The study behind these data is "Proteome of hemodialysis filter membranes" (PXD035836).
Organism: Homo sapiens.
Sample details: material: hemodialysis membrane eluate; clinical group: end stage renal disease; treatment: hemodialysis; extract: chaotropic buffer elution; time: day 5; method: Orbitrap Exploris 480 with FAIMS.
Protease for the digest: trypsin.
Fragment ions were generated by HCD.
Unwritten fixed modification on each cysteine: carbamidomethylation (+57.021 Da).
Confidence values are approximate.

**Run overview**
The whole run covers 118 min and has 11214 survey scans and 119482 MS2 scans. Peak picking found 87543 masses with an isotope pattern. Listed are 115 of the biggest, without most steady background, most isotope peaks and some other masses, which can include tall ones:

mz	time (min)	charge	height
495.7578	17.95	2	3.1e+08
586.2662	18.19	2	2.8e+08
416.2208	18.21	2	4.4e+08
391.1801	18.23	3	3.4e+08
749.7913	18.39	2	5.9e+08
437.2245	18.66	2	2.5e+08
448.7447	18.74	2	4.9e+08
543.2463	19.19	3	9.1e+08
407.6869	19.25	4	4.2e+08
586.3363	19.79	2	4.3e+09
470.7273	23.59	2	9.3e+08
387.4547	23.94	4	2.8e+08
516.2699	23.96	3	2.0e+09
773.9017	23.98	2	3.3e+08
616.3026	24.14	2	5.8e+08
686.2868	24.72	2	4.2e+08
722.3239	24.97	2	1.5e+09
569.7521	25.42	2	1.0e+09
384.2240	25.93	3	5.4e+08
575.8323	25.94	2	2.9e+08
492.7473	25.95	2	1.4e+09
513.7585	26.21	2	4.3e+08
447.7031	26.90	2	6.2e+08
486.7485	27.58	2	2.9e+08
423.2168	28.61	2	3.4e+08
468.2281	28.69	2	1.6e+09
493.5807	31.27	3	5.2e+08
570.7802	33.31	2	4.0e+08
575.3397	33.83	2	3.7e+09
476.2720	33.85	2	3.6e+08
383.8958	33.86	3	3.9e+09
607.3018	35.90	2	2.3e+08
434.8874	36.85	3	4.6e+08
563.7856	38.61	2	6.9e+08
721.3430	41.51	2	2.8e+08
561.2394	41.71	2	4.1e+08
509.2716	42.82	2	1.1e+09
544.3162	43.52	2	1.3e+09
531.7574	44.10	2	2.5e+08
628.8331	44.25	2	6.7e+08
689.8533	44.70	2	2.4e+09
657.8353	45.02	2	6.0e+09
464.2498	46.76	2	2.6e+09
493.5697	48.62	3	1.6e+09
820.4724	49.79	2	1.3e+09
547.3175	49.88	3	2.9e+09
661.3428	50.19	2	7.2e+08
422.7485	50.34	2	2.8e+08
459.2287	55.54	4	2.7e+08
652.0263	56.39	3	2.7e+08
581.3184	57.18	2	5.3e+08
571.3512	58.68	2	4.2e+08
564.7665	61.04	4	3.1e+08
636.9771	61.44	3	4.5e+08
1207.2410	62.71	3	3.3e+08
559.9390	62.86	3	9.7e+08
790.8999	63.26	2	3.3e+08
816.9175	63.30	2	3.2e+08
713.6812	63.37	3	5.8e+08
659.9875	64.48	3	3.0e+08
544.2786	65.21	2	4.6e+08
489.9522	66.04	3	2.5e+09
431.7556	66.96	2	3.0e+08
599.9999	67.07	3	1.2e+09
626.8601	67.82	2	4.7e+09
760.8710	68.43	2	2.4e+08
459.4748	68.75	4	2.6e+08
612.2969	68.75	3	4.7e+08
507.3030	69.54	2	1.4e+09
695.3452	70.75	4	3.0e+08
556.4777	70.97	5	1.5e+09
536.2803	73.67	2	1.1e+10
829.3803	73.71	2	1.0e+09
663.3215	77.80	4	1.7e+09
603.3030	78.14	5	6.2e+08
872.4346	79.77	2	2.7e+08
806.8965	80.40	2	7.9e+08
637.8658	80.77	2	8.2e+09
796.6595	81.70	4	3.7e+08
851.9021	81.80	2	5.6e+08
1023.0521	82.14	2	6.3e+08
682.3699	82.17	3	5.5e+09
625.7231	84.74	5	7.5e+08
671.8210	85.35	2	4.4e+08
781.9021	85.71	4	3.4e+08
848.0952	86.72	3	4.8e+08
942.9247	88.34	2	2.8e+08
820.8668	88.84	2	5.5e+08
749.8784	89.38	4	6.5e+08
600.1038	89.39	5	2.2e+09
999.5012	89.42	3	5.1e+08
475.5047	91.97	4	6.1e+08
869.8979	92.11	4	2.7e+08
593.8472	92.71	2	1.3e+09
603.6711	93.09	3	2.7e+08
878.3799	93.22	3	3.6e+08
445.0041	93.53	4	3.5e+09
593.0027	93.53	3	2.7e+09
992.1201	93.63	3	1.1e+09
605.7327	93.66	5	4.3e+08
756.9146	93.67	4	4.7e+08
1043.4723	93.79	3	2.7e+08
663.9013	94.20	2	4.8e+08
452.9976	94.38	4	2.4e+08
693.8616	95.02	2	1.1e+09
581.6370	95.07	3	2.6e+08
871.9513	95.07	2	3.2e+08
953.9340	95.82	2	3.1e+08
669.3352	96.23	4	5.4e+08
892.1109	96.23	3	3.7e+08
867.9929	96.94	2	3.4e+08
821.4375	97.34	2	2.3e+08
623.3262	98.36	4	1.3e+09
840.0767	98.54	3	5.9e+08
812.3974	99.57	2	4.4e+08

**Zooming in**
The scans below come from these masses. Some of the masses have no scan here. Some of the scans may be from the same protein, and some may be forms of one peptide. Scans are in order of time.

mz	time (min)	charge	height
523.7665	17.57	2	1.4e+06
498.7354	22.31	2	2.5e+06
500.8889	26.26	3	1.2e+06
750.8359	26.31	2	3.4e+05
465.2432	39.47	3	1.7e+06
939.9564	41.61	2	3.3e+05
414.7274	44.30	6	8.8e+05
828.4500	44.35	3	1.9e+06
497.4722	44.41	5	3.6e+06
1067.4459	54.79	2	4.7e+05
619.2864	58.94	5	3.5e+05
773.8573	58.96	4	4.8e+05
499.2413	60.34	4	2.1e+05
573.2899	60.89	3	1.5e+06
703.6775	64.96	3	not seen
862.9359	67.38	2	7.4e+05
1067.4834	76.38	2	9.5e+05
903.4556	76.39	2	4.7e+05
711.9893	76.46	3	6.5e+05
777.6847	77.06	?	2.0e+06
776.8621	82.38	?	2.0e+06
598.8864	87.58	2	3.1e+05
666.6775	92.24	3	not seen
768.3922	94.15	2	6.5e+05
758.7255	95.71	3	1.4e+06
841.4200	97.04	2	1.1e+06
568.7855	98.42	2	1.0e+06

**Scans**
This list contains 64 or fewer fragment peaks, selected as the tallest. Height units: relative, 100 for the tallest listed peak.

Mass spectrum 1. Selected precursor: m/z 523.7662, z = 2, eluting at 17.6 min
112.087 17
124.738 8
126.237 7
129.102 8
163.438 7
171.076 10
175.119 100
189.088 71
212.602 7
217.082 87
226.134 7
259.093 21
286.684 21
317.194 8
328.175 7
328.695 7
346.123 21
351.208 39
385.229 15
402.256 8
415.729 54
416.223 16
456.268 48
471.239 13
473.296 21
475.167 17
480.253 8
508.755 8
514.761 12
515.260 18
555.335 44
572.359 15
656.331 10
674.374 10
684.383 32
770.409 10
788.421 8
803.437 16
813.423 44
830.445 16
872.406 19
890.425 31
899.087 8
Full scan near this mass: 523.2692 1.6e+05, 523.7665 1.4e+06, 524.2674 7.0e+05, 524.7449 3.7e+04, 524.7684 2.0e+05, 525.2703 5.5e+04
Labelled peaks:
m/z 175.119: y1+
m/z 402.256: y3+
m/z 473.296: y4+
m/z 572.359: y5+
m/z 286.684: y5++
m/z 351.208: y6++
m/z 830.445: y7+
m/z 415.729: y7++
m/z 480.253: y8++
m/z 217.082: b2+
m/z 346.123: b3+
m/z 475.167: b4+
m/z 872.406: b8+
m/z 385.229: y3-NH3+
m/z 456.268: y4-NH3+
m/z 555.335: y5-NH3+
m/z 684.383: y6-NH3+
m/z 813.423: y7-NH3+
m/z 471.239: y8-H2O++
m/z 189.088: a2+
m/z 514.761: precursor-H2O++
m/z 515.260: precursor-NH3++
m/z 259.093: internal-EE
m/z 112.087: immonium R-NH3
Best hit: SEEEVAARR
Match probability: 99%

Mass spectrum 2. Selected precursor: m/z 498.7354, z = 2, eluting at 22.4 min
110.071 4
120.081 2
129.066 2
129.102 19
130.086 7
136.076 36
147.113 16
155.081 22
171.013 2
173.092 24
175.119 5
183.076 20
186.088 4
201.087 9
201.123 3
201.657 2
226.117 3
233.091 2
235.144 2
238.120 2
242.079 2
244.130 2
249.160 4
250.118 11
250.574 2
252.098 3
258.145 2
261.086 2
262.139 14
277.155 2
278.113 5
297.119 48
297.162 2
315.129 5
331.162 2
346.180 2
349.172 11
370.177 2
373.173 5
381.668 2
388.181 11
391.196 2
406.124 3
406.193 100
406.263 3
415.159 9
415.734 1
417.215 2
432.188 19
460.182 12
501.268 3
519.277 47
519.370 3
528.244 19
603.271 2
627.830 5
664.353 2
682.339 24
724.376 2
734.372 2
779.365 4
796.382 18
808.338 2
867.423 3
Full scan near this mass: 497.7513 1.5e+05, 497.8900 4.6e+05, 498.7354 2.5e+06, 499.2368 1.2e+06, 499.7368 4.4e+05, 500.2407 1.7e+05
Labelled peaks:
m/z 147.113: y1+
m/z 262.139: y2+
m/z 349.172: y3+
m/z 406.193: y4+
m/z 519.277: y5+
m/z 682.339: y6+
m/z 796.382: y7+
m/z 867.423: y8+
m/z 201.087: b2+
m/z 315.129: b3+
m/z 129.102: y1-H2O+
m/z 130.086: y1-NH3+
m/z 244.130: y2-H2O+
m/z 331.162: y3-H2O+
m/z 388.181: y4-H2O+
m/z 501.268: y5-H2O+
m/z 779.365: y7-NH3+
m/z 183.076: b2-H2O+
m/z 297.119: b3-H2O+
m/z 460.182: b4-H2O+
m/z 173.092: a2+
m/z 186.088: internal-AN
m/z 249.160: internal-YI-CO
m/z 250.118: internal-NY-CO
m/z 258.145: internal-IGS
m/z 277.155: internal-YI
m/z 278.113: internal-NY
m/z 373.173: internal-IGSD
m/z 391.196: internal-NYI
m/z 136.076: immonium Y
Best hit: EANYIGSDK
Match probability: 99%

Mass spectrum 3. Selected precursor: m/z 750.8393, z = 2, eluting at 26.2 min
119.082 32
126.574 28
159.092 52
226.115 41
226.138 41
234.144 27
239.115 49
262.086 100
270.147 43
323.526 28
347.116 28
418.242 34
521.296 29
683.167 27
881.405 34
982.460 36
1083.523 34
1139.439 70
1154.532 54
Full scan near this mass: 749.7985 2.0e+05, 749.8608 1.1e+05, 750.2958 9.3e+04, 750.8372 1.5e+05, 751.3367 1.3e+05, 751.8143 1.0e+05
Labelled peaks:
m/z 418.242: y3+
m/z 881.405: y7+
m/z 982.460: y8+
m/z 1083.523: y9+
m/z 1154.532: y10+
m/z 347.116: b2+
m/z 159.092: immonium W
Best hit: WCATTANYDRDK
Match probability: 90%

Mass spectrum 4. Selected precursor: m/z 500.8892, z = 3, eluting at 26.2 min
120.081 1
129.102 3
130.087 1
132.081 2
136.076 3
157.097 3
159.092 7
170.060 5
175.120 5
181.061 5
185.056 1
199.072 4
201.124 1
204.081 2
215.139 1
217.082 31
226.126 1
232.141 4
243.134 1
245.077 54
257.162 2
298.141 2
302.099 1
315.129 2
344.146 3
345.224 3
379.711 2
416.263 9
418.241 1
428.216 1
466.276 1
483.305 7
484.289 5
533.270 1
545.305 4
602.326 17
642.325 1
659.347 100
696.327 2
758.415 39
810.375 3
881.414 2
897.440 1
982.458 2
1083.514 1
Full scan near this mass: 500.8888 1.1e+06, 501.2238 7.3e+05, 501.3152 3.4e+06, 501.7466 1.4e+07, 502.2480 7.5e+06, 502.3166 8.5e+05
Same neutral mass as scan 3, at another charge and at about the same time. Recurring here: scan 3's y3+, y7+, y8+ and y9+.
Labelled peaks:
m/z 418.241: y3+
m/z 533.270: y4+
m/z 696.327: y5+
m/z 810.375: y6+
m/z 881.414: y7+
m/z 982.458: y8+
m/z 1083.514: y9+
m/z 129.102: y1-H2O+
m/z 130.087: y1-NH3+
m/z 136.076: immonium Y
m/z 159.092: immonium W
Best hit: WCATTANYDRDK
Match probability: 90%

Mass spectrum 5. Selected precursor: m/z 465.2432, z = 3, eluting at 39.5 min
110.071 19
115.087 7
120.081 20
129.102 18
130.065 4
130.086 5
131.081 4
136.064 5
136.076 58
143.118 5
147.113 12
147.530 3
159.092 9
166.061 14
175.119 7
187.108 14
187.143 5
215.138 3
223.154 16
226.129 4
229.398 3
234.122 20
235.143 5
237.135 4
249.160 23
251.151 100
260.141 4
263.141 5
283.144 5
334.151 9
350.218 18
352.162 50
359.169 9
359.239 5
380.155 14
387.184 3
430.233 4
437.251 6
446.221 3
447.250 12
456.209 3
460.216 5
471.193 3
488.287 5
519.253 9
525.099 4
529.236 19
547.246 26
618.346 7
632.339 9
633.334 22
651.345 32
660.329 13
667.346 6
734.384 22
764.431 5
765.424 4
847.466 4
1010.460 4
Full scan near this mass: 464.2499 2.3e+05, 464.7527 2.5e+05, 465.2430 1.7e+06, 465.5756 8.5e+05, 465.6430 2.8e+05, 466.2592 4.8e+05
Labelled peaks:
m/z 147.113: y1+
m/z 447.250: y4+
m/z 633.334: y5+
m/z 734.384: y6+
m/z 847.466: y7+
m/z 359.169: b3+
m/z 460.216: b4+
m/z 547.246: b5+
m/z 660.329: b6+
m/z 129.102: y1-H2O+
m/z 130.086: y1-NH3+
m/z 430.233: y4-NH3+
m/z 226.129: b2-H2O+
m/z 529.236: b5-H2O+
m/z 519.253: a5+
m/z 632.339: a6+
m/z 159.092: immonium W
Best hit: RSDTSLTWNSVK
Match probability: 99%

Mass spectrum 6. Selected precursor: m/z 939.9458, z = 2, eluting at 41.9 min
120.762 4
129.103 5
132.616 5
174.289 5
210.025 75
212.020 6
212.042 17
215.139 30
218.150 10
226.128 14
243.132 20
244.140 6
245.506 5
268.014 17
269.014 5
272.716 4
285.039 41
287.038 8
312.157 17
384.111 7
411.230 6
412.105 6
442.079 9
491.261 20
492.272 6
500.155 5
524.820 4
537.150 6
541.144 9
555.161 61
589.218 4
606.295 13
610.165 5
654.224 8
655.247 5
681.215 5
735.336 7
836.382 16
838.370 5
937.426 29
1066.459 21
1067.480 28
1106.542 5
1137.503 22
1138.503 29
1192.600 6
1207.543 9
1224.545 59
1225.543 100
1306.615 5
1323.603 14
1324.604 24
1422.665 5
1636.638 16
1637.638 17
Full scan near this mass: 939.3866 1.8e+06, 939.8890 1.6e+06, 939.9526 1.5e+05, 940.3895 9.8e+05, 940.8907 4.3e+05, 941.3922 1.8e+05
Labelled peaks: nothing assigned
Best hit: not identified

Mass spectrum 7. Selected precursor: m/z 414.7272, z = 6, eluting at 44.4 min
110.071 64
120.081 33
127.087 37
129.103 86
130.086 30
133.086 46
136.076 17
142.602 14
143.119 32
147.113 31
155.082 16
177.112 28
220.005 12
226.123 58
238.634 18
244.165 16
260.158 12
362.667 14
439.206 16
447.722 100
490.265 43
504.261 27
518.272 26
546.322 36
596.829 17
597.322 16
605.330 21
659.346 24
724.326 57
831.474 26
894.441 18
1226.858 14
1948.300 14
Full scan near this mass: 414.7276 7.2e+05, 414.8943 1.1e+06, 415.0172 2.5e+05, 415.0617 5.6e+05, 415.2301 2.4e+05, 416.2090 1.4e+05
Labelled peaks:
m/z 147.113: y1+
m/z 546.322: y5+
m/z 605.330: y11++
m/z 724.326: b6+
m/z 362.667: b6++
m/z 894.441: b8+
m/z 447.722: b8++
m/z 504.261: b9++
m/z 129.103: y1-H2O+
m/z 130.086: y1-NH3+
m/z 596.829: y11-NH3++
m/z 439.206: b8-NH3++
m/z 127.087: internal-GP-CO
m/z 155.082: internal-GP
m/z 110.071: immonium H
Best hit: KAEEEHLGILGPQLHADVGDKVK
Match probability: 90%

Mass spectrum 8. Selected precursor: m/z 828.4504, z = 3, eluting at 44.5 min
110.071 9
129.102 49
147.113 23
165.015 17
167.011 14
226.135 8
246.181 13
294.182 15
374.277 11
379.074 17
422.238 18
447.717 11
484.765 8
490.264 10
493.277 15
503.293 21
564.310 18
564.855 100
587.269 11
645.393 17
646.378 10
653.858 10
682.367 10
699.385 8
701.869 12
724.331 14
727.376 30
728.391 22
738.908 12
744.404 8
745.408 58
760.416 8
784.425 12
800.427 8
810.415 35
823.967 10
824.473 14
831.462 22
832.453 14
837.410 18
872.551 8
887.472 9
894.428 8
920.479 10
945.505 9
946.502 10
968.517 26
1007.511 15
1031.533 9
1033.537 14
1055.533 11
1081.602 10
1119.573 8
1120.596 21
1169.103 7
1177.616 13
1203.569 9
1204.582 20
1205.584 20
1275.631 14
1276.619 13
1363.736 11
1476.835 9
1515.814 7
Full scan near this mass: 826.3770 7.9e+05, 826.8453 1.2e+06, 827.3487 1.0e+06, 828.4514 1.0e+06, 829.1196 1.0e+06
The same neutral mass as scan 7, at another charge and at about the same time. Shared peaks include that scan's b6+, b8+, b8++ and y1+.
Labelled peaks:
m/z 147.113: y1+
m/z 246.181: y2+
m/z 374.277: y3+
m/z 645.393: y6+
m/z 760.416: y7+
m/z 831.462: y8+
m/z 968.517: y9+
m/z 484.765: y9++
m/z 1081.602: y10+
m/z 653.858: y12++
m/z 1363.736: y13+
m/z 682.367: y13++
m/z 1476.835: y14+
m/z 738.908: y14++
m/z 823.967: y16++
m/z 587.269: b5+
m/z 724.331: b6+
m/z 837.410: b7+
m/z 894.428: b8+
m/z 447.717: b8++
m/z 1007.511: b9+
m/z 1120.596: b10+
m/z 1177.616: b11+
m/z 701.869: b13++
m/z 1515.814: b14+
m/z 1055.533: b20++
m/z 1119.573: b21++
m/z 1169.103: b22++
m/z 129.102: y1-H2O+
m/z 110.071: immonium H
m/z 824.473: y16++ isotope
Best hit: KAEEEHLGILGPQLHADVGDKVK
Match probability: 99%

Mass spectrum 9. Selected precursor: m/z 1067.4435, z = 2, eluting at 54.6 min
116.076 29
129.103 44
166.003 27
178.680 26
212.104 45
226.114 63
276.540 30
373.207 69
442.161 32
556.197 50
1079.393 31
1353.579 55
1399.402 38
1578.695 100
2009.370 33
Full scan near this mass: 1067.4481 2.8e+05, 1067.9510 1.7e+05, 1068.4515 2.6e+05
Labelled peaks:
m/z 373.207: y3+
m/z 1353.579: y11+
m/z 1578.695: y13+
m/z 212.104: b2+
m/z 556.197: b5+
m/z 129.103: y1-H2O+
Best hit: NPDNDPQGPWCYTTDPEK
Match probability: 60%

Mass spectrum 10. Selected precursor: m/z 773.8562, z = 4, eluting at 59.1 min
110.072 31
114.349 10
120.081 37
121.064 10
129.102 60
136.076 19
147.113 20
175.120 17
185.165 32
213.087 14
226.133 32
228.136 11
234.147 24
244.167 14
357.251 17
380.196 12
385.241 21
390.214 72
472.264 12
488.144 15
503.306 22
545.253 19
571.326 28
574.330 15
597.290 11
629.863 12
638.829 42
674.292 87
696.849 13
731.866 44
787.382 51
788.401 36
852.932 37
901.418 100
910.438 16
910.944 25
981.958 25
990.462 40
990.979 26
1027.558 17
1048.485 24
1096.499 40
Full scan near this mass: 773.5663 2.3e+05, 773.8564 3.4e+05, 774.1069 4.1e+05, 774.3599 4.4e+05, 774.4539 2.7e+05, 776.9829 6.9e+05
Labelled peaks:
m/z 175.120: y1+
m/z 638.829: y10++
m/z 731.866: y12++
m/z 788.401: y13++
m/z 852.932: y14++
m/z 910.438: y15++
m/z 990.462: y16++
m/z 1096.499: y18++
m/z 545.253: b4+
m/z 674.292: b5+
m/z 787.382: b6+
m/z 901.418: b7+
m/z 981.958: y16-NH3++
m/z 213.087: internal-PD
m/z 228.136: internal-LN
m/z 488.144: internal-PDCD
m/z 110.072: immonium H
m/z 120.081: immonium F
m/z 136.076: immonium Y
m/z 910.944: y15++ isotope
Best hit: REVCELNPDCDELADHIGFQEAYRR
Match probability: 90%

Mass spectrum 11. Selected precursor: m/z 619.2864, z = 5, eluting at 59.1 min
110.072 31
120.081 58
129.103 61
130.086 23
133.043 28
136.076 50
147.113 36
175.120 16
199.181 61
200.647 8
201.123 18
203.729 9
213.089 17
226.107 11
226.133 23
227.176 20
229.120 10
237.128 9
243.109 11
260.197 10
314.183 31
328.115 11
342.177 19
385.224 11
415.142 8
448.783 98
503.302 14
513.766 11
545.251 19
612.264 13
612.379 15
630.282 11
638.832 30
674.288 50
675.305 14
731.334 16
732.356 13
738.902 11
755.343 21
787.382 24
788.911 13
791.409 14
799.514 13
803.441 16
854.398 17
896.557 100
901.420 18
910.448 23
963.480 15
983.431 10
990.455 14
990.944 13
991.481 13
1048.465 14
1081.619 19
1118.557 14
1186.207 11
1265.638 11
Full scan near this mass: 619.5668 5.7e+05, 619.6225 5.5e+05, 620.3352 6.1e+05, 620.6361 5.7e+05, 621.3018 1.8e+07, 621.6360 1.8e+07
The same neutral mass as scan 10, at another charge and at about the same time. Shared peaks include scan 10's b4+, b5+, b6+, b7+, y1+, y10++, y15++ and y16++.
Labelled peaks:
m/z 175.120: y1+
m/z 513.766: y8++
m/z 638.832: y10++
m/z 910.448: y15++
m/z 990.455: y16++
m/z 731.334: y18+++
m/z 385.224: b3+
m/z 545.251: b4+
m/z 674.288: b5+
m/z 787.382: b6+
m/z 901.420: b7+
m/z 110.072: immonium H
m/z 120.081: immonium F
m/z 133.043: immonium C(cam)
m/z 136.076: immonium Y
Best hit: REVCELNPDCDELADHIGFQEAYRR
Match probability: 90%

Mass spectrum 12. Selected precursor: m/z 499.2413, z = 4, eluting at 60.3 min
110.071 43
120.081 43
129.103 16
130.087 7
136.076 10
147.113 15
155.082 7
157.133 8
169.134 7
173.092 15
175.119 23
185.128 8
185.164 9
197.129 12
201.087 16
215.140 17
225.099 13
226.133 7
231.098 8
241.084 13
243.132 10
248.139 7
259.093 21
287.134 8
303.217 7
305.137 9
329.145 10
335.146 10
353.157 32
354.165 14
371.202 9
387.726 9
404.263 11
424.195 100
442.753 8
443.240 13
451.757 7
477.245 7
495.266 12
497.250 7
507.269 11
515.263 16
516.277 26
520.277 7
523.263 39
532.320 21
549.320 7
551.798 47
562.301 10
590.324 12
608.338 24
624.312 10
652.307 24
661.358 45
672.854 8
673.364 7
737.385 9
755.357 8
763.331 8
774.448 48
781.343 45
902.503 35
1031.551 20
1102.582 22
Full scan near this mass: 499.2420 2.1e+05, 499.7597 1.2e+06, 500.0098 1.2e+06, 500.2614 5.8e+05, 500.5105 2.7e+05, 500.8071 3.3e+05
Labelled peaks:
m/z 147.113: y1+
m/z 590.324: y5+
m/z 774.448: y7+
m/z 387.726: y7++
m/z 902.503: y8+
m/z 451.757: y8++
m/z 1031.551: y9+
m/z 516.277: y9++
m/z 755.357: y13++
m/z 129.103: y1-H2O+
m/z 130.087: y1-NH3+
m/z 442.753: y8-H2O++
m/z 443.240: y8-NH3++
m/z 507.269: y9-H2O++
m/z 329.145: internal-EQA
m/z 120.081: immonium F
m/z 136.076: immonium Y
Best hit: FTYAMDTMEQALNKSNK via the M+2 peak
Match probability: 90%

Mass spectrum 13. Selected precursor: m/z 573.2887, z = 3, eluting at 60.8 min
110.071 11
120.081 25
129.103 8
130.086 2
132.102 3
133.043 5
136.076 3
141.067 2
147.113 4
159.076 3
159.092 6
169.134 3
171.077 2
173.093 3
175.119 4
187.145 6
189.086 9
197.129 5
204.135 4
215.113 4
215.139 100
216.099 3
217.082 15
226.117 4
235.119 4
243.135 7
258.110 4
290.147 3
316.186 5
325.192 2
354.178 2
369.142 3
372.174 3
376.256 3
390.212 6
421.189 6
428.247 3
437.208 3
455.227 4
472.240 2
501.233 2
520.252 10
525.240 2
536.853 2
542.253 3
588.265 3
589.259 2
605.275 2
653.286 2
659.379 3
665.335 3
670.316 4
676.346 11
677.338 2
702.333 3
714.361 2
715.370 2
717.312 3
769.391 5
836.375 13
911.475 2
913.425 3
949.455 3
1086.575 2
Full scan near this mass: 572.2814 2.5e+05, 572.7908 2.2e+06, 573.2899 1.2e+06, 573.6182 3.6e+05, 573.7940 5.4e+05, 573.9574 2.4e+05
Labelled peaks:
m/z 175.119: y1+
m/z 290.147: y2+
m/z 421.189: y3+
m/z 520.252: y4+
m/z 676.346: y6+
m/z 836.375: y7+
m/z 949.455: y8+
m/z 173.093: b2+
m/z 455.227: b5+
m/z 542.253: b6+
m/z 670.316: b7+
m/z 769.391: b8+
m/z 437.208: b5-H2O+
m/z 525.240: b6-NH3+
m/z 653.286: b7-NH3+
m/z 226.117: internal-AGP
m/z 354.178: internal-AGPQ
m/z 133.043: immonium C(cam)
Best hit: TAGPQSQVLCGVVMDR
Match probability: 90%

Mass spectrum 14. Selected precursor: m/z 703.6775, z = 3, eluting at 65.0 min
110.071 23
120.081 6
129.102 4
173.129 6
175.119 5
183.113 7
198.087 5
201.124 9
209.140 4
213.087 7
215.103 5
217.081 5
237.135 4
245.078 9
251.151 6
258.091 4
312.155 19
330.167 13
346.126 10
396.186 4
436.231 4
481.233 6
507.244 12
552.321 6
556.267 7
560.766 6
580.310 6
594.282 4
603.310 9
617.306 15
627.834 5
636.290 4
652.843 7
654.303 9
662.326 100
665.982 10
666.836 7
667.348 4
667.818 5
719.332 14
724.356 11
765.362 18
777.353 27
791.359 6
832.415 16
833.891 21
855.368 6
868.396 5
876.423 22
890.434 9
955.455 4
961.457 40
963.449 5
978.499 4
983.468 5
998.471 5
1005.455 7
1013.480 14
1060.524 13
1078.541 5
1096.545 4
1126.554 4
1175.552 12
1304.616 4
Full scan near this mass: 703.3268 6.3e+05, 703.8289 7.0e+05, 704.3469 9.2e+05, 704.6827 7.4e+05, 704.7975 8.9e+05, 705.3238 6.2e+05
Labelled peaks:
m/z 724.356: y14++
m/z 662.326: b7+
m/z 791.359: b8+
m/z 890.434: b9+
m/z 961.457: b10+
m/z 129.102: y1-H2O+
m/z 876.423: y8-NH3+
m/z 765.362: y15-NH3++
Best hit: SGSSIMVEVATGPSDSATREK
Match probability: 45%
Other contenders: IEFGVVYSCVEGKMYTAR 5%

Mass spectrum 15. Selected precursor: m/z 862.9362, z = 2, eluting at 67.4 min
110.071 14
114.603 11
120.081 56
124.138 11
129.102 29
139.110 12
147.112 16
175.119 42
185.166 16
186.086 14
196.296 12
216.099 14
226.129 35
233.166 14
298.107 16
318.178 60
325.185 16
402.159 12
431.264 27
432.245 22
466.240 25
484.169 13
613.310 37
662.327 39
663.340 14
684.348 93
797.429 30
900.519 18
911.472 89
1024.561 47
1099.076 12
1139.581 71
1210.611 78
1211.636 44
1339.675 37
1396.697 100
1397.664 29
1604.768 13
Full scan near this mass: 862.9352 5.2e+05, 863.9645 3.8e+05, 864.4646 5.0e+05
Labelled peaks:
m/z 175.119: y1+
m/z 466.240: y3+
m/z 613.310: y4+
m/z 684.348: y5+
m/z 797.429: y6+
m/z 911.472: y7+
m/z 1024.561: y8+
m/z 1139.581: y9+
m/z 1210.611: y10+
m/z 1339.675: y11+
m/z 1396.697: y12+
m/z 186.086: internal-QG
m/z 216.099: internal-SQ
m/z 120.081: immonium F
Best hit: ISQGEADINIAFYQR
Match probability: 99%

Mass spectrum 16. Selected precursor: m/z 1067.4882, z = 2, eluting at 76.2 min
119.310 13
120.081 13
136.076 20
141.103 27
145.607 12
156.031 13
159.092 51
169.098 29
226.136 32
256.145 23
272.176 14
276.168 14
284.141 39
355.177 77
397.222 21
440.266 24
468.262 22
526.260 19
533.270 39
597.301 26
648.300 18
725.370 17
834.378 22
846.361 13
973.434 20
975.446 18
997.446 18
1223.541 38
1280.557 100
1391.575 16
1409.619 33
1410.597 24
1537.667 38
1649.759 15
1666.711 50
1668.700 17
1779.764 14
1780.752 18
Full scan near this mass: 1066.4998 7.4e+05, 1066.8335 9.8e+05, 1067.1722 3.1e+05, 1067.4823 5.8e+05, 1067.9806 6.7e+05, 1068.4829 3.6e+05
Labelled peaks:
m/z 276.168: y2+
m/z 533.270: y4+
m/z 648.300: y5+
m/z 834.378: y6+
m/z 997.446: y7+
m/z 1223.541: y9+
m/z 1280.557: y10+
m/z 1409.619: y11+
m/z 1537.667: y12+
m/z 1666.711: y13+
m/z 169.098: b2+
m/z 355.177: b3+
m/z 468.262: b4+
m/z 597.301: b5+
m/z 725.370: b6+
m/z 1391.575: y11-H2O+
m/z 141.103: a2+
m/z 440.266: a4+
m/z 256.145: internal-PW-CO
m/z 284.141: internal-PW
m/z 136.076: immonium Y
m/z 159.092: immonium W
Best hit: APWIEQEGPEYWDQETR
Match probability: 90%

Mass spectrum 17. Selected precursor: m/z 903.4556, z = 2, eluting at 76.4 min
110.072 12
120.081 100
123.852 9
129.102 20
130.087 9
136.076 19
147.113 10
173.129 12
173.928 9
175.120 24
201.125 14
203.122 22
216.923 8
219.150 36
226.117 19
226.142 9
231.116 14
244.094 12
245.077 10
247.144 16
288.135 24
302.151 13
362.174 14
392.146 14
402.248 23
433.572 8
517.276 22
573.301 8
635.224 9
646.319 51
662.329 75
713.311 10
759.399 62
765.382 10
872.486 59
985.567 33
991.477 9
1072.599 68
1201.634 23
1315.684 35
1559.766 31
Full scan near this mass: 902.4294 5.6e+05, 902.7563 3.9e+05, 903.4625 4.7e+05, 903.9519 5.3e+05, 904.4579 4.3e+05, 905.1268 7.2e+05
Labelled peaks:
m/z 175.120: y1+
m/z 402.248: y3+
m/z 517.276: y4+
m/z 646.319: y5+
m/z 759.399: y6+
m/z 872.486: y7+
m/z 985.567: y8+
m/z 1072.599: y9+
m/z 1201.634: y10+
m/z 1315.684: y11+
m/z 1559.766: y13+
m/z 247.144: b2+
m/z 362.174: b3+
m/z 219.150: a2+
m/z 173.129: internal-SL-CO
m/z 201.125: internal-SL
m/z 244.094: internal-EN
m/z 245.077: internal-DE
m/z 392.146: internal-FDE
m/z 120.081: immonium F
Best hit: VFDENESLLLEDNIR
Match probability: 99%

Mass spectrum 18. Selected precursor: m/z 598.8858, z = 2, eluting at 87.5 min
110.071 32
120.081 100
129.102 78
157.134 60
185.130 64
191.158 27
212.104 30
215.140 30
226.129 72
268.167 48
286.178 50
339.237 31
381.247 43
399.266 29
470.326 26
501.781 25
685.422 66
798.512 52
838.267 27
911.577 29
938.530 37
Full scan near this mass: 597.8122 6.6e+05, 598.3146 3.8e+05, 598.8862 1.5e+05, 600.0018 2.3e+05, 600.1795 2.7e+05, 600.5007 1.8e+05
Labelled peaks:
m/z 470.326: y4+
m/z 685.422: y7+
m/z 798.512: y8+
m/z 911.577: y9+
m/z 185.130: b2+
m/z 286.178: b3+
m/z 399.266: b4+
m/z 268.167: b3-H2O+
m/z 381.247: b4-H2O+
m/z 157.134: a2+
m/z 215.140: internal-LT
m/z 339.237: internal-PLK
Best hit: ALTLIAGSPLKI
Match probability: 90%

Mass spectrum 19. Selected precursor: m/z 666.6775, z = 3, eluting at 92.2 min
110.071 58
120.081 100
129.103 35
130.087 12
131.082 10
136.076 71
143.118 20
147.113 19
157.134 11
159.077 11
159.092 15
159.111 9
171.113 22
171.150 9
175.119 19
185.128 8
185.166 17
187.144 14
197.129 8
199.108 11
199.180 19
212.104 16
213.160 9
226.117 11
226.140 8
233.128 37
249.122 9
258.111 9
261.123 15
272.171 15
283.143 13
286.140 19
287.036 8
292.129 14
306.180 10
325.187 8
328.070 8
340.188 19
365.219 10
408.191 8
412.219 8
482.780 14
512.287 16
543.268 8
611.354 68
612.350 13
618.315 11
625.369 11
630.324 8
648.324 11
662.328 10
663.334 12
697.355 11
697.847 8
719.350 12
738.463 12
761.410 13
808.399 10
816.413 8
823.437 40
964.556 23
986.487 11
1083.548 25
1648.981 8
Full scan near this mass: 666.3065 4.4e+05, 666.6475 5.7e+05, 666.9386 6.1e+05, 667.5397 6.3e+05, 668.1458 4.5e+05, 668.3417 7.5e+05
Labelled peaks:
m/z 175.119: y1+
m/z 272.171: y2+
m/z 611.354: y5+
m/z 306.180: y5++
m/z 823.437: y7+
m/z 412.219: y7++
m/z 986.487: y8+
m/z 1083.548: y9+
m/z 292.129: b2+
m/z 648.324: b5+
m/z 719.350: b6+
m/z 816.413: b7+
m/z 325.187: internal-GAPV
m/z 340.188: internal-PLE
m/z 365.219: internal-APVP
m/z 136.076: immonium Y
m/z 159.092: immonium W
Best hit: YQWLGAPVPYPDPLEPR
Match probability: 99%

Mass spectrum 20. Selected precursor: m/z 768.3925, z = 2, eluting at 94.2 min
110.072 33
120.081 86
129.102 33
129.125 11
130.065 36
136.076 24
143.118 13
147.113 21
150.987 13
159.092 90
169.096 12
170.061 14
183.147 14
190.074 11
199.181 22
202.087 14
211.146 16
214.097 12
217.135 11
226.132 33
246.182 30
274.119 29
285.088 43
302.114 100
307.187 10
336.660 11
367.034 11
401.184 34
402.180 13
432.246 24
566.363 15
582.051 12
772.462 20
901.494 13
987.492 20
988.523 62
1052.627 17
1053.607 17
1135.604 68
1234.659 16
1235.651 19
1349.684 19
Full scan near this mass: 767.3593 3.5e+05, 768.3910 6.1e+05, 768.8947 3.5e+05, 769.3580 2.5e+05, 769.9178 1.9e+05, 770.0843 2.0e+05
Labelled peaks:
m/z 147.113: y1+
m/z 246.182: y2+
m/z 432.246: y4+
m/z 772.462: y7+
m/z 901.494: y8+
m/z 988.523: y9+
m/z 1135.604: y10+
m/z 1234.659: y11+
m/z 1349.684: y12+
m/z 302.114: b2+
m/z 401.184: b3+
m/z 129.102: y1-H2O+
m/z 274.119: a2+
m/z 120.081: immonium F
m/z 159.092: immonium W
Best hit: WDVFSENLLADVK
Match probability: 99%

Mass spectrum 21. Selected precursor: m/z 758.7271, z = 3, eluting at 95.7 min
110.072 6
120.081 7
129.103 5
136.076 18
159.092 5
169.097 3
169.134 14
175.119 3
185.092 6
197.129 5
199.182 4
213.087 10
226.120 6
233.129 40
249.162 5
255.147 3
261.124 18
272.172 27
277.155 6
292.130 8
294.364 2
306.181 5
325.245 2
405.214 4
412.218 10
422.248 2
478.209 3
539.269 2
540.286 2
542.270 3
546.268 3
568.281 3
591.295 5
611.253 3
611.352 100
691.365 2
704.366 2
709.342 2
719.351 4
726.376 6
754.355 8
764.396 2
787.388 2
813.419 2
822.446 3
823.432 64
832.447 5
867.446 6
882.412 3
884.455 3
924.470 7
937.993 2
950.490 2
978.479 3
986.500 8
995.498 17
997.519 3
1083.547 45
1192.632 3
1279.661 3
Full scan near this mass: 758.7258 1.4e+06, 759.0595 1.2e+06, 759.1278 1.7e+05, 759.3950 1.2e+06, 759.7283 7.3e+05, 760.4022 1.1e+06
Against scan 19, this peptide measures about 276.15 Da heavier. The peaks in common include scan 19's y1+, y2+, y5+, y5++, y7+, y7++, y8+ and y9+. Shifted by that mass: that scan's b2+ to 568.281 (b4+ here), b5+ to 924.470 (b7+ here), b6+ to 995.498 (b8+ here).
Labelled peaks:
m/z 175.119: y1+
m/z 272.172: y2+
m/z 611.352: y5+
m/z 306.181: y5++
m/z 726.376: y6+
m/z 823.432: y7+
m/z 412.218: y7++
m/z 986.500: y8+
m/z 1083.547: y9+
m/z 542.270: y9++
m/z 1279.661: y11+
m/z 704.366: y13++
m/z 277.155: b2+
m/z 568.281: b4+
m/z 754.355: b5+
m/z 867.446: b6+
m/z 924.470: b7+
m/z 995.498: b8+
m/z 255.147: y2-NH3+
m/z 709.342: y6-NH3+
m/z 978.479: b8-NH3+
m/z 249.162: a2+
m/z 540.286: a4+
m/z 169.097: internal-AP
m/z 169.134: internal-PV-CO
m/z 185.092: internal-PD-CO
m/z 197.129: internal-PV
m/z 213.087: internal-PD
m/z 226.120: internal-GAP
m/z 233.129: internal-PY-CO
m/z 261.124: internal-PY
m/z 292.130: internal-YQ
m/z 405.214: internal-LYQ
m/z 478.209: internal-YQW
m/z 591.295: internal-LYQW
m/z 136.076: immonium Y
m/z 159.092: immonium W
Best hit: YLYQWLGAPVPYPDPLEPR
Match probability: 98%

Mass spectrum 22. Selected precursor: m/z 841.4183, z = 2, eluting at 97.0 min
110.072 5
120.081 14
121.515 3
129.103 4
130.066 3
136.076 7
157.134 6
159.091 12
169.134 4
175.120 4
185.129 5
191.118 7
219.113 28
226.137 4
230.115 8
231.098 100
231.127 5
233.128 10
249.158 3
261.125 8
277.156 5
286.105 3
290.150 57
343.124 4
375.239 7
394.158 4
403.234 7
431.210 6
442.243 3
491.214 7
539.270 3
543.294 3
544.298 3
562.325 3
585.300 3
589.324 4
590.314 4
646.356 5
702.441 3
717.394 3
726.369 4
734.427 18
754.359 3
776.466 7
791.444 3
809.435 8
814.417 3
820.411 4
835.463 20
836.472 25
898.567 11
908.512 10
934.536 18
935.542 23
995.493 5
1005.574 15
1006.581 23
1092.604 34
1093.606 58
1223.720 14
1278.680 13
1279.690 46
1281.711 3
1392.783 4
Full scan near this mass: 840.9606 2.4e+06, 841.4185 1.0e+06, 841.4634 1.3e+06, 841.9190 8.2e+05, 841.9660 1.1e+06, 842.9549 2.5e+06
Relative to scan 21, this peptide measures about 592.34 Da lighter. Shared peaks include that scan's b2+, b5+ and b8+. Moved by the same mass: that scan's y7+ to 231.098 (y2+ here), y8+ to 394.158 (y3+ here), y9+ to 491.214 (y4+ here).
Labelled peaks:
m/z 231.098: y2+
m/z 394.158: y3+
m/z 491.214: y4+
m/z 277.156: b2+
m/z 754.359: b5+
m/z 995.493: b8+
m/z 249.158: a2+
m/z 136.076: immonium Y
m/z 159.091: immonium W
Best hit: YLYQWLGAPVPYPD
Match probability: 60%

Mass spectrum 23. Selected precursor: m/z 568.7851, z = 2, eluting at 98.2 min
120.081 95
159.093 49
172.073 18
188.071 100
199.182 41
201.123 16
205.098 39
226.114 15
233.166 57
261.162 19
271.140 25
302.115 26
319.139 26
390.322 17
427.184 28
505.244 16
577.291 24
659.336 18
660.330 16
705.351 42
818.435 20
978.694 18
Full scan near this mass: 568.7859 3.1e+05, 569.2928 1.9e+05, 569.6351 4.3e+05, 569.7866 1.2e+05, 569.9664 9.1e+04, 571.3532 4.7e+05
Labelled peaks:
m/z 205.098: y1+
m/z 319.139: y2+
m/z 261.162: b2+
m/z 705.351: b6+
m/z 818.435: b7+
m/z 302.115: y2-NH3+
m/z 233.166: a2+
m/z 201.123: internal-SL
m/z 120.081: immonium F
m/z 159.093: immonium W
Best hit: FLEDSLLNW
Match probability: 99%

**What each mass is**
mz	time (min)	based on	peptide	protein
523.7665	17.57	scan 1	SEEEVAARR	LTF
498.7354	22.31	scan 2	EANYIGSDK	SAA1 (or a close relative)
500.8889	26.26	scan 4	WCATTANYDRDK	MMP9
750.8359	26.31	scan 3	WCATTANYDRDK	MMP9
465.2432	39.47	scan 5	RSDTSLTWNSVK	LTF
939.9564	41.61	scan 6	not assigned	-
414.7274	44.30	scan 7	KAEEEHLGILGPQLHADVGDKVK	CP
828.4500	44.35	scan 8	KAEEEHLGILGPQLHADVGDKVK	CP
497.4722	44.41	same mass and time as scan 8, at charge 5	KAEEEHLGILGPQLHADVGDKVK	CP
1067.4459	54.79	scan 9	NPDNDPQGPWCYTTDPEK (uncertain)	PLG, if the peptide is right
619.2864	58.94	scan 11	REVCELNPDCDELADHIGFQEAYRR	BGLAP
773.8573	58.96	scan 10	REVCELNPDCDELADHIGFQEAYRR	BGLAP
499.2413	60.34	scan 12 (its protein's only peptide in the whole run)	FTYAMDTMEQALNKSNK via the M+2 peak	NEB (rests on one peptide)
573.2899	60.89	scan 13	TAGPQSQVLCGVVMDR	ADD1
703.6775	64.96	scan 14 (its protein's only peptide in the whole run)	SGSSIMVEVATGPSDSATREK (only a guess)	SPPL2B, if the peptide is right (rests on one peptide)
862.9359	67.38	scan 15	ISQGEADINIAFYQR	MMP8
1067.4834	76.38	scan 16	APWIEQEGPEYWDQETR	HLA-A
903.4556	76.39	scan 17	VFDENESLLLEDNIR	CP
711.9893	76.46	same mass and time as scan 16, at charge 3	APWIEQEGPEYWDQETR	HLA-A
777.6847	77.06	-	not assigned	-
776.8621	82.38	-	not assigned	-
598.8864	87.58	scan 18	ALTLIAGSPLKI	CAND1
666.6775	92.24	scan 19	YQWLGAPVPYPDPLEPR	BGLAP
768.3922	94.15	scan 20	WDVFSENLLADVK	STX11
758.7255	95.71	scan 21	YLYQWLGAPVPYPDPLEPR	BGLAP
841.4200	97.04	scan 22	YLYQWLGAPVPYPD (uncertain)	BGLAP, if the peptide is right
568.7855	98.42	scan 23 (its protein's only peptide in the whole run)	FLEDSLLNW	SPX (rests on one peptide)

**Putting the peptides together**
- Scans 1 and 5: 2 peptides of Lactotransferrin (LTF, P02788). These scans cover residues 353-361 and 462-473 of its 710 residues.
- Scans 7, 8 and 17: 2 peptides of Ceruloplasmin (CP, P00450). These scans cover residues 584-598 and 799-821 of its 1065 residues.
- Scans 10, 11, 19 and 21: 3 peptides of Osteocalcin (BGLAP, P02818). These scans cover residues 52-95 of its 100 residues. Scan 22 may belong here too.